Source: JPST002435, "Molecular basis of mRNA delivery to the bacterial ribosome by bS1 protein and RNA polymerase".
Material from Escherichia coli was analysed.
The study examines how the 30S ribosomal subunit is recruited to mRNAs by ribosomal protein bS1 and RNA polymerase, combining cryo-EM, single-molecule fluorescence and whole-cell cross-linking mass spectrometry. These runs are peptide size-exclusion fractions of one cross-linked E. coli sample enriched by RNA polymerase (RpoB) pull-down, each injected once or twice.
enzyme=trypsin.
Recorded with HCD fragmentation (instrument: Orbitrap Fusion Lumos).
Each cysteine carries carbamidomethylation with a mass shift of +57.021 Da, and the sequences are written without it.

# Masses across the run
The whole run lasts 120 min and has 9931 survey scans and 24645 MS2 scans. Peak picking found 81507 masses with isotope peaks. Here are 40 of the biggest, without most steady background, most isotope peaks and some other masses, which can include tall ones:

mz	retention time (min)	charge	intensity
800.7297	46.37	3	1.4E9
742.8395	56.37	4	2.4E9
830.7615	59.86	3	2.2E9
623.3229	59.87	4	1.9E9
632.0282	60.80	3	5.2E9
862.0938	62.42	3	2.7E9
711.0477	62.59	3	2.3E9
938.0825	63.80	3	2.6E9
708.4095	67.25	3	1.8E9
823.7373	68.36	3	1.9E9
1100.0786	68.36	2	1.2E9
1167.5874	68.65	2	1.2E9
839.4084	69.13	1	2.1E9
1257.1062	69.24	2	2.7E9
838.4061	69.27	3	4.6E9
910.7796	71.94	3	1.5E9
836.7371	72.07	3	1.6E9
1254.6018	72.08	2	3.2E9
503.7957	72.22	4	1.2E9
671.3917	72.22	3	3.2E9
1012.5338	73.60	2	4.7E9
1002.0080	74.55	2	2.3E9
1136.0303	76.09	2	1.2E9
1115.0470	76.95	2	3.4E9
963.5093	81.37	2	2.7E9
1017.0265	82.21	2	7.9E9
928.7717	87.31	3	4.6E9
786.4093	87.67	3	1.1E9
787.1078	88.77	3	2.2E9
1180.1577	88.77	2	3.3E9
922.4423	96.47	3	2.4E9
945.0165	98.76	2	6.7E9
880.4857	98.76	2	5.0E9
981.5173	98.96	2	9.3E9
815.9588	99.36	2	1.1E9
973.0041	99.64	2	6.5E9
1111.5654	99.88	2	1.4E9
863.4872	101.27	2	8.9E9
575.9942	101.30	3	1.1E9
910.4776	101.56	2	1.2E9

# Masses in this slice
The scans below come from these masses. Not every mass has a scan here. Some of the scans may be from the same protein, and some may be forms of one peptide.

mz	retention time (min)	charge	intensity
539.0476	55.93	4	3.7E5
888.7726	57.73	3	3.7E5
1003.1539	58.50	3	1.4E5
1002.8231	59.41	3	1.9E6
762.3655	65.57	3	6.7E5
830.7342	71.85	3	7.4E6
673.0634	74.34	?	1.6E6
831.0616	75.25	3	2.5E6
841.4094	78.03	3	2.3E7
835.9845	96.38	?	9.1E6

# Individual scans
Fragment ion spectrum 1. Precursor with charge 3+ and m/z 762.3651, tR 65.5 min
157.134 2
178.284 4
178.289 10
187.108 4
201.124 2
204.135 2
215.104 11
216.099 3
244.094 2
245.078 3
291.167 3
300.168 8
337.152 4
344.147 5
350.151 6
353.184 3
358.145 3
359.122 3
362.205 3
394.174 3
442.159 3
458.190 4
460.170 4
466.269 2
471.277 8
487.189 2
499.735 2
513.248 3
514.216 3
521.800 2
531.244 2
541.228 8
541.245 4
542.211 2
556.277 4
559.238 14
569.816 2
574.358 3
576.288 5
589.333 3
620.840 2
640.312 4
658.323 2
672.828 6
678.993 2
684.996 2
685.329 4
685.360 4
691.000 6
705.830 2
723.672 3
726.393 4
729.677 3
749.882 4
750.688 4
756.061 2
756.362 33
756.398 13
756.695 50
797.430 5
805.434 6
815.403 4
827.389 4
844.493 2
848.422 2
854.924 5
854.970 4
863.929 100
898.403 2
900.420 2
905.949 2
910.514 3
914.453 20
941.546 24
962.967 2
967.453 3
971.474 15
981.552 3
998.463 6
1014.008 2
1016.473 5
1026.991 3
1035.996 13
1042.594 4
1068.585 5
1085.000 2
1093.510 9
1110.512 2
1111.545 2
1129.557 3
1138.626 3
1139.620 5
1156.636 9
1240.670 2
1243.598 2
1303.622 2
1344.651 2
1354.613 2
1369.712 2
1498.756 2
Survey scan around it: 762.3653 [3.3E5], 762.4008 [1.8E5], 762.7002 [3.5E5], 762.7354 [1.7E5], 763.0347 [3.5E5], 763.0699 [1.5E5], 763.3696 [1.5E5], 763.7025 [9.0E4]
Peptide: VDENTPMEETASALAHAVQSGK
How sure: 99%
Other possibilities: n/a
Protein: L-glyceraldehyde 3-phosphate reductase (gpr, Q46851)
Assigned peaks: y2 at 204.135; y3 at 291.167; y6 at 589.333; y7 at 726.393; y8 at 797.430; y9 at 910.514; y10 at 981.552; y11 at 1068.585; y12 at 1139.620; y13 at 1240.670; y13^2 at 620.840; y14 at 1369.712; y14^2 at 685.360; y15 at 1498.756; y15^2 at 749.882; y16^2 at 815.403; y17^2 at 863.929; y18^2 at 914.453; y19^2 at 971.474; y20^2 at 1035.996; y20^3 at 691.000; y21^2 at 1093.510; b2 at 215.104; b3 at 344.147; b4 at 458.190; b5 at 559.238; y17-H2O^2 at 854.924; y19-NH3^2 at 962.967; y20-H2O^2 at 1026.991; y21-NH3^2 at 1085.000; b5-H2O at 541.228; b5-NH3 at 542.211; a2 at 187.108; a5 at 531.244; prec-H2O^3 at 756.362; prec-NH3^3 at 756.695; internal NT at 216.099; internal EN at 244.094; internal DE at 245.078; internal PME at 358.145; internal DEN at 359.122; internal DENT at 460.170; internal PMEE at 487.189
Probably co-isolated: EPQGFVADATINTPNGVLVASGK (3+), giving y4 at 362.205; y6 at 574.358; b6 at 658.323; y9 at 844.493; y10 at 941.546; b10 at 1016.473; y11 at 1042.594; b11 at 1129.557; y12 at 1156.636; b12 at 1243.598; b13 at 1344.651

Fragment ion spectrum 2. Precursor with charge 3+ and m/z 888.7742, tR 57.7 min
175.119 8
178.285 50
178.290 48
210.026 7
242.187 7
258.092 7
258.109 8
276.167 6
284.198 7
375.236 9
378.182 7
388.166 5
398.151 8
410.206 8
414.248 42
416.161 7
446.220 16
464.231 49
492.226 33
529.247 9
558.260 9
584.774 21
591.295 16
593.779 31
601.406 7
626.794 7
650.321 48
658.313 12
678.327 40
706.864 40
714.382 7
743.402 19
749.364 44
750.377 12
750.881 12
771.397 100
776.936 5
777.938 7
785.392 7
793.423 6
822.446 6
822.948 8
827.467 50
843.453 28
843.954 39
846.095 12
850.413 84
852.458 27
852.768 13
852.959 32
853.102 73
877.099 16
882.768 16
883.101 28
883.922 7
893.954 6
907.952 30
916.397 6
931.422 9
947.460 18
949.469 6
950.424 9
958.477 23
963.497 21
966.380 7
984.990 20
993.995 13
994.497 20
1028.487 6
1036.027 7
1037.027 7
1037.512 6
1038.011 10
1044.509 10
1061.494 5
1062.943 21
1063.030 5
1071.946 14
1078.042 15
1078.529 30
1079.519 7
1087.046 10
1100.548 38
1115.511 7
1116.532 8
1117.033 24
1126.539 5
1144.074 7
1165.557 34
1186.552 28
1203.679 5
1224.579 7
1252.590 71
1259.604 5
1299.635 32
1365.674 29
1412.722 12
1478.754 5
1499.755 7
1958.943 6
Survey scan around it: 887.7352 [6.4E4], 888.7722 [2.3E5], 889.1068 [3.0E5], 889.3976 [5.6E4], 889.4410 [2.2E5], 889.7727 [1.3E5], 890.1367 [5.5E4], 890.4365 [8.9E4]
Peptide: RNLCNIPCSALLSSDITASVNCAK
How sure: 99%
Other possibilities: n/a
Protein: Lysozyme C (LYZ, P00698, Gallus gallus), a common contaminant
Assigned peaks: y3 at 378.182; y4 at 492.226; y5 at 591.295; y6 at 678.327; y7 at 749.364; y8 at 850.413; y9 at 963.497; y10 at 1078.529; y11 at 1165.557; y12 at 1252.590; y12^2 at 626.794; y13 at 1365.674; y14 at 1478.754; y18^2 at 947.460; b5 at 658.313; b6 at 771.397; b8 at 1028.487; b9 at 1115.511; b9^2 at 558.260; b10 at 1186.552; b10^2 at 593.779; b11 at 1299.635; b11^2 at 650.321; b12 at 1412.722; b12^2 at 706.864; b13 at 1499.755; b13^2 at 750.377; b16^2 at 907.952; b17^2 at 958.477; b18^2 at 993.995; b19^2 at 1037.512; b20^2 at 1087.046; b21^2 at 1144.074; b23^2 at 1259.604; y10-NH3 at 1061.494; b10-H2O^2 at 584.774; b17-H2O^2 at 949.469; b18-H2O^2 at 984.990; b20-H2O^2 at 1078.042; a6 at 743.402; prec-H2O^3 at 882.768; prec-NH3^3 at 883.101; internal PC at 258.092; internal NLC at 388.166; internal PCSA at 416.161; internal PCSAL at 529.247; b13^2 13C at 750.881; b18^2 13C at 994.497; b19^2 13C at 1038.011

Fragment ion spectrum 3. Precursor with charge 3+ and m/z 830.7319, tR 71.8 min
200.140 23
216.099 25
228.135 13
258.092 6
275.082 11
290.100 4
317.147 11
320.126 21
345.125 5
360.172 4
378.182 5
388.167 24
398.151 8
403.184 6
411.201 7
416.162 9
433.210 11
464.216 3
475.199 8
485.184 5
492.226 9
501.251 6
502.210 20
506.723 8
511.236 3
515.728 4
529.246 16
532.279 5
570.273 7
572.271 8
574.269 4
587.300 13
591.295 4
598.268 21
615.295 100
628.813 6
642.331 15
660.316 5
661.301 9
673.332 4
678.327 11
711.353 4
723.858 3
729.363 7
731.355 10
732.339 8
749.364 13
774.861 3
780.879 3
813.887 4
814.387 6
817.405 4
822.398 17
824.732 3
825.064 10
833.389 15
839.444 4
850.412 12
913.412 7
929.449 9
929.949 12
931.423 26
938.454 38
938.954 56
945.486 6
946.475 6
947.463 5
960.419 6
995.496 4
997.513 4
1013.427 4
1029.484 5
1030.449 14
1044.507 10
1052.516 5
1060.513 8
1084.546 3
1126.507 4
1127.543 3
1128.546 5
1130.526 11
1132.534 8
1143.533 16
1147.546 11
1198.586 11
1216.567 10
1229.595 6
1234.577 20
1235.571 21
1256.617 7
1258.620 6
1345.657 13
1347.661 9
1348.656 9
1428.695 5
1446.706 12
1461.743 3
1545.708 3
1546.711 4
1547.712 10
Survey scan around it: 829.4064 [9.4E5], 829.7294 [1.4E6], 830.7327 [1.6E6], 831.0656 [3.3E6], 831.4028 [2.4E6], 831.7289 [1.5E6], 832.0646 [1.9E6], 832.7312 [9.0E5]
Peptide: NLCNIPCSALLSSD(-18.01)ITASVNCAK
How sure: 40%
Other possibilities: NLCNIPCSALLSSDIT(-18.01)ASVNCAK, probability 30%
The site of the modification is ambiguous.
Protein: Lysozyme C (LYZ, P00698, Gallus gallus), a common contaminant, if the peptide is right
Assigned peaks under the best match: y3 at 378.182; y4 at 492.226; y5 at 591.295; y6 at 678.327; y7 at 749.364; y8 at 850.412; y10 at 1060.513; y11 at 1147.546; y12 at 1234.577; y13 at 1347.661; y18^2 at 938.454; b2 at 228.135; b3 at 388.167; b4 at 502.210; b5 at 615.295; b9 at 1030.449; b10 at 1143.533; b11 at 1256.617; y4-NH3 at 475.199; y6-H2O at 660.316; y6-NH3 at 661.301; y7-H2O at 731.355; y7-NH3 at 732.339; y8-NH3 at 833.389; y9-H2O at 945.486; y9-NH3 at 946.475; y11-NH3 at 1130.526; y12-H2O at 1216.567; y18-H2O^2 at 929.449; y18-NH3^2 at 929.949; b4-NH3 at 485.184; b5-NH3 at 598.268; b9-NH3 at 1013.427; b10-NH3 at 1126.507; a2 at 200.140; a3 at 360.172; a5 at 587.300; prec-H2O^3 at 824.732; prec-NH3^3 at 825.064; internal PC at 258.092; internal CN at 275.082; internal PCS at 345.125; internal PCSA at 416.162; internal LCNI at 501.251; internal PCSAL at 529.246; internal PCSALL at 642.331; y18^2 13C at 938.954; y12 13C at 1235.571; y13 13C at 1348.656

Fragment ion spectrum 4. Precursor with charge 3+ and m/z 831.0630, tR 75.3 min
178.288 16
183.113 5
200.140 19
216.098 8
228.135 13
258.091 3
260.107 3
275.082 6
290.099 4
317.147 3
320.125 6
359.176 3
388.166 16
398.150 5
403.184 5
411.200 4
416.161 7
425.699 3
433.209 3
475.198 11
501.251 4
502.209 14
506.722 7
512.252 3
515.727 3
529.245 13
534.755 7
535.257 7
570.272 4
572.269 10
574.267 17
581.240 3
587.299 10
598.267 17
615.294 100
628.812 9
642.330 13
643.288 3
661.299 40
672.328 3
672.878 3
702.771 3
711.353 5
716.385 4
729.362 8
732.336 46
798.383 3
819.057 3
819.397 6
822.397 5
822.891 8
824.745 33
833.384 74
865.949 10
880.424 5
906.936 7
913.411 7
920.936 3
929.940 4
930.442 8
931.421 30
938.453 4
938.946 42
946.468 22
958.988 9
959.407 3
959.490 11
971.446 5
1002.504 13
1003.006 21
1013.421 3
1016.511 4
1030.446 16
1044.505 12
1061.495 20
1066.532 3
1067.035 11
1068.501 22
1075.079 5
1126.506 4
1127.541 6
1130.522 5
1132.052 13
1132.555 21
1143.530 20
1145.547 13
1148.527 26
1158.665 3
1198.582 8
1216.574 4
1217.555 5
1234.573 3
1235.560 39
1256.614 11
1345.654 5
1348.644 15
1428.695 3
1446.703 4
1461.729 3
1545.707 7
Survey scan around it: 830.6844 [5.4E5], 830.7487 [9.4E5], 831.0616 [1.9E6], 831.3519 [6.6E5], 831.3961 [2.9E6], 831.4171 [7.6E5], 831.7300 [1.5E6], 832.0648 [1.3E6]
Peptide: NLCNIPCSALLSSDITASVN(-17.03)CAK
How sure: 70%
Other possibilities: n/a
Protein: Lysozyme C (LYZ, P00698, Gallus gallus), a common contaminant, if the peptide is right
Assigned peaks: y4 at 475.198; y5 at 574.267; y6 at 661.299; y7 at 732.336; y8 at 833.384; y9 at 946.468; y10 at 1061.495; y11 at 1148.527; y12 at 1235.560; y13 at 1348.644; y14 at 1461.729; y18^2 at 938.946; b2 at 228.135; b3 at 388.166; b4 at 502.209; b5 at 615.294; b8 at 959.407; b9 at 1030.446; b10 at 1143.530; b11 at 1256.614; b14 at 1545.707; y6-H2O at 643.288; y11-H2O at 1130.522; y12-H2O at 1217.555; y18-H2O^2 at 929.940; b5-NH3 at 598.267; b9-NH3 at 1013.421; b10-NH3 at 1126.506; a2 at 200.140; a5 at 587.299; a8 at 931.421; internal PC at 258.091; internal CN at 275.082; internal SSD at 290.099; internal LSSD at 403.184; internal PCSA at 416.161; internal LCNI at 501.251; internal PCSAL at 529.245; internal PCSALL at 642.330; y18-H2O^2 13C at 930.442

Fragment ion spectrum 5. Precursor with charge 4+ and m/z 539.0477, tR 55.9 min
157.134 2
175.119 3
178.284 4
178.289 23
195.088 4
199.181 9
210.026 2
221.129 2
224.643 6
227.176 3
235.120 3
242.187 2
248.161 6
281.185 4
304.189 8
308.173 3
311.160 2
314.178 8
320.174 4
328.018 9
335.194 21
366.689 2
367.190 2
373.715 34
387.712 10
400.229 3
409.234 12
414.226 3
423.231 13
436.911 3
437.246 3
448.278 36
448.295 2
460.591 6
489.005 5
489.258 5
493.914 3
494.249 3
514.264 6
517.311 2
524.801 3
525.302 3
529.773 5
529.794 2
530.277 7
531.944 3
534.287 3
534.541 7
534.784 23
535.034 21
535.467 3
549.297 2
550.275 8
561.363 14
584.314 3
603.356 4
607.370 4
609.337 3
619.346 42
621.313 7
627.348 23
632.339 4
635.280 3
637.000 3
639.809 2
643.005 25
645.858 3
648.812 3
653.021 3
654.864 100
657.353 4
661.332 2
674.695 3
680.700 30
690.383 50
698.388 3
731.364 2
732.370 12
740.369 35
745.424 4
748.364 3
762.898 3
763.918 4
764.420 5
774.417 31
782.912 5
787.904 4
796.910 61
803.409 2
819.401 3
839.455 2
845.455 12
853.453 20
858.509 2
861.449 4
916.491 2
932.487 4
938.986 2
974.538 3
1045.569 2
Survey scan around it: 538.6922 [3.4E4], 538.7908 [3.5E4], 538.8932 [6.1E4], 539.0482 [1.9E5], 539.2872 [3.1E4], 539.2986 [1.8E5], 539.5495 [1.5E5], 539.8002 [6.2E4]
Peptide: LLREDFAAYRDELIISTK
How sure: 99%
Other possibilities: n/a
Protein: L-glyceraldehyde 3-phosphate reductase (gpr, Q46851)
Assigned peaks: y2 at 248.161; y3 at 335.194; y4 at 448.278; y4^2 at 224.643; y5 at 561.363; y5^2 at 281.185; y10^2 at 619.346; y11^2 at 654.864; y11^3 at 436.911; y12^2 at 690.383; y12^3 at 460.591; y13^2 at 763.918; y16^3 at 643.005; y17^3 at 680.700; b2 at 227.176; b5 at 627.348; b5^2 at 314.178; b6 at 774.417; b6^2 at 387.712; b7 at 845.455; b7^2 at 423.231; b8 at 916.491; b12^2 at 740.369; b12^3 at 493.914; b13^2 at 796.910; b14^2 at 853.453; y11-H2O^2 at 645.858; b5-H2O at 609.337; b7-H2O^2 at 414.226; b12-H2O^2 at 731.364; b13-H2O^2 at 787.904; a2 at 199.181; prec-H2O^4 at 534.541; internal YR at 320.174; internal LRED at 514.264; y11^3 13C at 437.246; b12^3 13C at 494.249; y13^2 13C at 764.420

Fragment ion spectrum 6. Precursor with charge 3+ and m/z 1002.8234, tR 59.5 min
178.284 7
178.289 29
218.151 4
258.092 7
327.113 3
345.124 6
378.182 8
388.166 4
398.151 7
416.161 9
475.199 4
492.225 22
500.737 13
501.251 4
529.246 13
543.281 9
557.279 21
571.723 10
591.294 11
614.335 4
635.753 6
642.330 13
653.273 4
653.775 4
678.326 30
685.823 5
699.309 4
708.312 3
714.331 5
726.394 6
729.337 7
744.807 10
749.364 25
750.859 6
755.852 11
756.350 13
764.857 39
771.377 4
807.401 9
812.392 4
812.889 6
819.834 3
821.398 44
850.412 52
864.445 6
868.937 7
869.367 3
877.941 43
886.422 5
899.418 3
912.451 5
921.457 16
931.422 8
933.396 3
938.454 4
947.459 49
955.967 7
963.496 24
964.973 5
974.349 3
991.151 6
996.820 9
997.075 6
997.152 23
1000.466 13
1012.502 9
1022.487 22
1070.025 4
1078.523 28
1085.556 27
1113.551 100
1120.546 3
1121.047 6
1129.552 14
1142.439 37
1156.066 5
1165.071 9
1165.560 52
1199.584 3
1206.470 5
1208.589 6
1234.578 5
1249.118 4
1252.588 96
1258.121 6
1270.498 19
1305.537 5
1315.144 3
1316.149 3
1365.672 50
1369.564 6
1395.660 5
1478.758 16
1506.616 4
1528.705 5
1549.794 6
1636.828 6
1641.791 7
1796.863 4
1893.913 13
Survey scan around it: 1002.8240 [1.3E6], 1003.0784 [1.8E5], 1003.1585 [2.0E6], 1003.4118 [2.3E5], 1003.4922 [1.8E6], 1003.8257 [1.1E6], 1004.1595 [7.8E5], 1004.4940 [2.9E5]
Against scan 2, the neutral mass is about 342.15 Da heavier. Recurring here: scan 2's y8, y9, y10, y11, y12, y13, y14 and y18^2. Moved by the same mass, divided by the ion's charge: that scan's b5 to 1000.466 (b9 here), b6 to 1113.551 (b10 here), b9^2 to 729.337 (b13^2 here), b10 to 1528.705 (b14 here), b10^2 to 764.857 (b14^2 here).
Peptide: TPGSRNLCNIPCSALLSSDITASVNCAK
How sure: 95%
Other possibilities: n/a
Protein: Lysozyme C (LYZ, P00698, Gallus gallus), a common contaminant
Assigned peaks: y2 at 218.151; y3 at 378.182; y4 at 492.225; y5 at 591.294; y6 at 678.326; y7 at 749.364; y8 at 850.412; y9 at 963.496; y10 at 1078.523; y11 at 1165.560; y12 at 1252.588; y13 at 1365.672; y14 at 1478.758; y15 at 1549.794; y16 at 1636.828; y17 at 1796.863; y18 at 1893.913; y18^2 at 947.459; b7 at 726.394; b8 at 886.422; b9 at 1000.466; b9^2 at 500.737; b10 at 1113.551; b10^2 at 557.279; b12^2 at 685.823; b13^2 at 729.337; b14 at 1528.705; b14^2 at 764.857; b15 at 1641.791; b15^2 at 821.398; b16^2 at 877.941; b17^2 at 921.457; b18^2 at 964.973; b19^2 at 1022.487; b21^2 at 1129.552; b22^2 at 1165.071; b23^2 at 1208.589; b24^2 at 1258.121; b25^2 at 1315.144; y4-NH3 at 475.199; y12-H2O at 1234.578; y18-H2O^2 at 938.454; b14-H2O^2 at 755.852; b14-NH3^2 at 756.350; b15-H2O^2 at 812.392; b15-NH3^2 at 812.889; b16-H2O^2 at 868.937; b17-H2O^2 at 912.451; b18-H2O^2 at 955.967; b20-H2O^2 at 1070.025; b21-H2O^2 at 1120.546; b21-NH3^2 at 1121.047; b22-H2O^2 at 1156.066; b23-H2O^2 at 1199.584; b24-H2O^2 at 1249.118; a10 at 1085.556; prec-H2O^3 at 996.820; prec-NH3^3 at 997.152; internal PC at 258.092; internal PCS-H2O at 327.113; internal PCS at 345.124; internal NLC at 388.166; internal PCSA at 416.161; internal LCNI at 501.251; internal PCSAL at 529.246; internal PCSALL at 642.330

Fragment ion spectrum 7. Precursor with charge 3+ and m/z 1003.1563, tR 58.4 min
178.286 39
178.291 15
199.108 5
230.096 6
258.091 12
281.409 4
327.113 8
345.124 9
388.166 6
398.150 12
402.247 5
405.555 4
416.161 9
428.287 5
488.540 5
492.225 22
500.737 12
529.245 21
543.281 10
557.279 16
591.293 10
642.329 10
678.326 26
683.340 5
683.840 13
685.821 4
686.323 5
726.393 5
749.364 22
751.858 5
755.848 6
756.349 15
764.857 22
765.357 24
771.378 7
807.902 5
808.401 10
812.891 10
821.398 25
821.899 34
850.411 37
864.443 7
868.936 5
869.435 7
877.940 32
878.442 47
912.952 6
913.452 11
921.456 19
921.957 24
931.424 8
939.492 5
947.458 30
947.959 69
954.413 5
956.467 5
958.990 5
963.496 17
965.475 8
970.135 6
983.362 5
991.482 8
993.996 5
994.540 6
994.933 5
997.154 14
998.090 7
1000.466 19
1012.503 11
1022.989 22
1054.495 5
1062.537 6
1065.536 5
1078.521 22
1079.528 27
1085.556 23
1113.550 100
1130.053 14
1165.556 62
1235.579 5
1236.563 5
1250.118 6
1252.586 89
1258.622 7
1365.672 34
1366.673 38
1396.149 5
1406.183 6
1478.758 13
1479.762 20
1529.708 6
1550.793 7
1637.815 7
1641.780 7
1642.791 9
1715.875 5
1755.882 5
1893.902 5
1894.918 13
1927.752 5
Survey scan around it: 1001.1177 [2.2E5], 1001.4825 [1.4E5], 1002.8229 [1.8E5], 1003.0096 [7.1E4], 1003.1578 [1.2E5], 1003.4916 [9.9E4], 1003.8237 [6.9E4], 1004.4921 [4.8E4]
Peptide: TPGSRNLCNIPCSALLSSDITASVNCAK at M+1
How sure: 90%
Other possibilities: n/a
Protein: Lysozyme C (LYZ, P00698, Gallus gallus), a common contaminant
Assigned peaks: y4 at 492.225; y5 at 591.293; y6 at 678.326; y7 at 749.364; y8 at 850.411; y9 at 963.496; y10 at 1078.521; y11 at 1165.556; y12 at 1252.586; y13 at 1365.672; y13^2 at 683.340; y14 at 1478.758; y18 at 1893.902; y18^2 at 947.458; b2 at 199.108; b7 at 726.393; b9 at 1000.466; b9^2 at 500.737; b10 at 1113.550; b10^2 at 557.279; b12^2 at 685.821; b14^2 at 764.857; b15 at 1641.780; b15^2 at 821.398; b16^2 at 877.940; b17^2 at 921.456; b14-H2O^2 at 755.848; b14-NH3^2 at 756.349; b15-NH3^2 at 812.891; b16-H2O^2 at 868.936; b16-NH3^2 at 869.435; b18-NH3^2 at 956.467; a10 at 1085.556; prec-NH3^3 at 997.154; internal PC-CO at 230.096; internal PC at 258.091; internal PCS-H2O at 327.113; internal PCS at 345.124; internal NLC at 388.166; internal PCSA at 416.161; internal PCSAL at 529.245; internal PCSALL at 642.329; y13^2 13C at 683.840; b12^2 13C at 686.323; b14^2 13C at 765.357; b15^2 13C at 821.899; b16^2 13C at 878.442; b17^2 13C at 921.957; y18^2 13C at 947.959; y10 13C at 1079.528; y13 13C at 1366.673; y14 13C at 1479.762; b15 13C at 1642.791; y18 13C at 1894.918

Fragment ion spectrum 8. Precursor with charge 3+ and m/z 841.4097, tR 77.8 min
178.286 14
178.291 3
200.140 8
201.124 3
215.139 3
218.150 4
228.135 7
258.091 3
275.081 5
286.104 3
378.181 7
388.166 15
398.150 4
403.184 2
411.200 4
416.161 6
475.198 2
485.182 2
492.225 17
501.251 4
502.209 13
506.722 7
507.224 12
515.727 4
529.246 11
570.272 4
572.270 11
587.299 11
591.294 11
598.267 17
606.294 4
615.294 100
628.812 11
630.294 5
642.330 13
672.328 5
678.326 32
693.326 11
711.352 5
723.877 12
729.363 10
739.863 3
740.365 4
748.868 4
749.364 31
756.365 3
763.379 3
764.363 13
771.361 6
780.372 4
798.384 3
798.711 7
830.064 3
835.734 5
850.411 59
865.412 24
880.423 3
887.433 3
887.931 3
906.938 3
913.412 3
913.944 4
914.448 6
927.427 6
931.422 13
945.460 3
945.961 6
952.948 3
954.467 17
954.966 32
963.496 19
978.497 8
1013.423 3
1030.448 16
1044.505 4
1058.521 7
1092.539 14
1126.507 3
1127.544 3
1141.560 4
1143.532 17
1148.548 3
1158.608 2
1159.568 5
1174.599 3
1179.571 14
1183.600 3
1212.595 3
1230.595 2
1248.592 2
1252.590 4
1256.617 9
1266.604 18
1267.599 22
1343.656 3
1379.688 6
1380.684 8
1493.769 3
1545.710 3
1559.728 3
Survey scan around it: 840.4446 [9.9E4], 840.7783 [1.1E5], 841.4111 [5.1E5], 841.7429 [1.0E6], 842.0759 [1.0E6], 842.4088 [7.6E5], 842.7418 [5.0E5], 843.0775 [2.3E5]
Peptide: no confident match

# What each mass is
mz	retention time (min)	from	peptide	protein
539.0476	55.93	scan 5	LLREDFAAYRDELIISTK	gpr
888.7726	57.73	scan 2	RNLCNIPCSALLSSDITASVNCAK	LYZ of Gallus gallus, a contaminant
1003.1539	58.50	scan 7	TPGSRNLCNIPCSALLSSDITASVNCAK at M+1	LYZ of Gallus gallus, a contaminant
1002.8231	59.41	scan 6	TPGSRNLCNIPCSALLSSDITASVNCAK	LYZ of Gallus gallus, a contaminant
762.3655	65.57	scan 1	VDENTPMEETASALAHAVQSGK	gpr
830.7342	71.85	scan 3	NLCNIPCSALLSSD(-18.01)ITASVNCAK (only a guess)	LYZ of Gallus gallus, a contaminant, if the peptide is right
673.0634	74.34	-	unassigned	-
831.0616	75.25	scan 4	NLCNIPCSALLSSDITASVN(-17.03)CAK (uncertain)	LYZ of Gallus gallus, a contaminant, if the peptide is right
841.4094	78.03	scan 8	unassigned	-
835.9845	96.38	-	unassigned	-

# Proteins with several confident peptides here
- Scans 1 and 5: 2 peptides of L-glyceraldehyde 3-phosphate reductase (gpr, Q46851). These scans cover residues 80-97 and 140-161 of its 346 residues.
- Scans 2, 6 and 7: 2 peptides of Lysozyme C (LYZ, P00698, Gallus gallus), a common contaminant. These scans cover residues 87-114 of its 147 residues. Scans 3 and 4 may belong here too.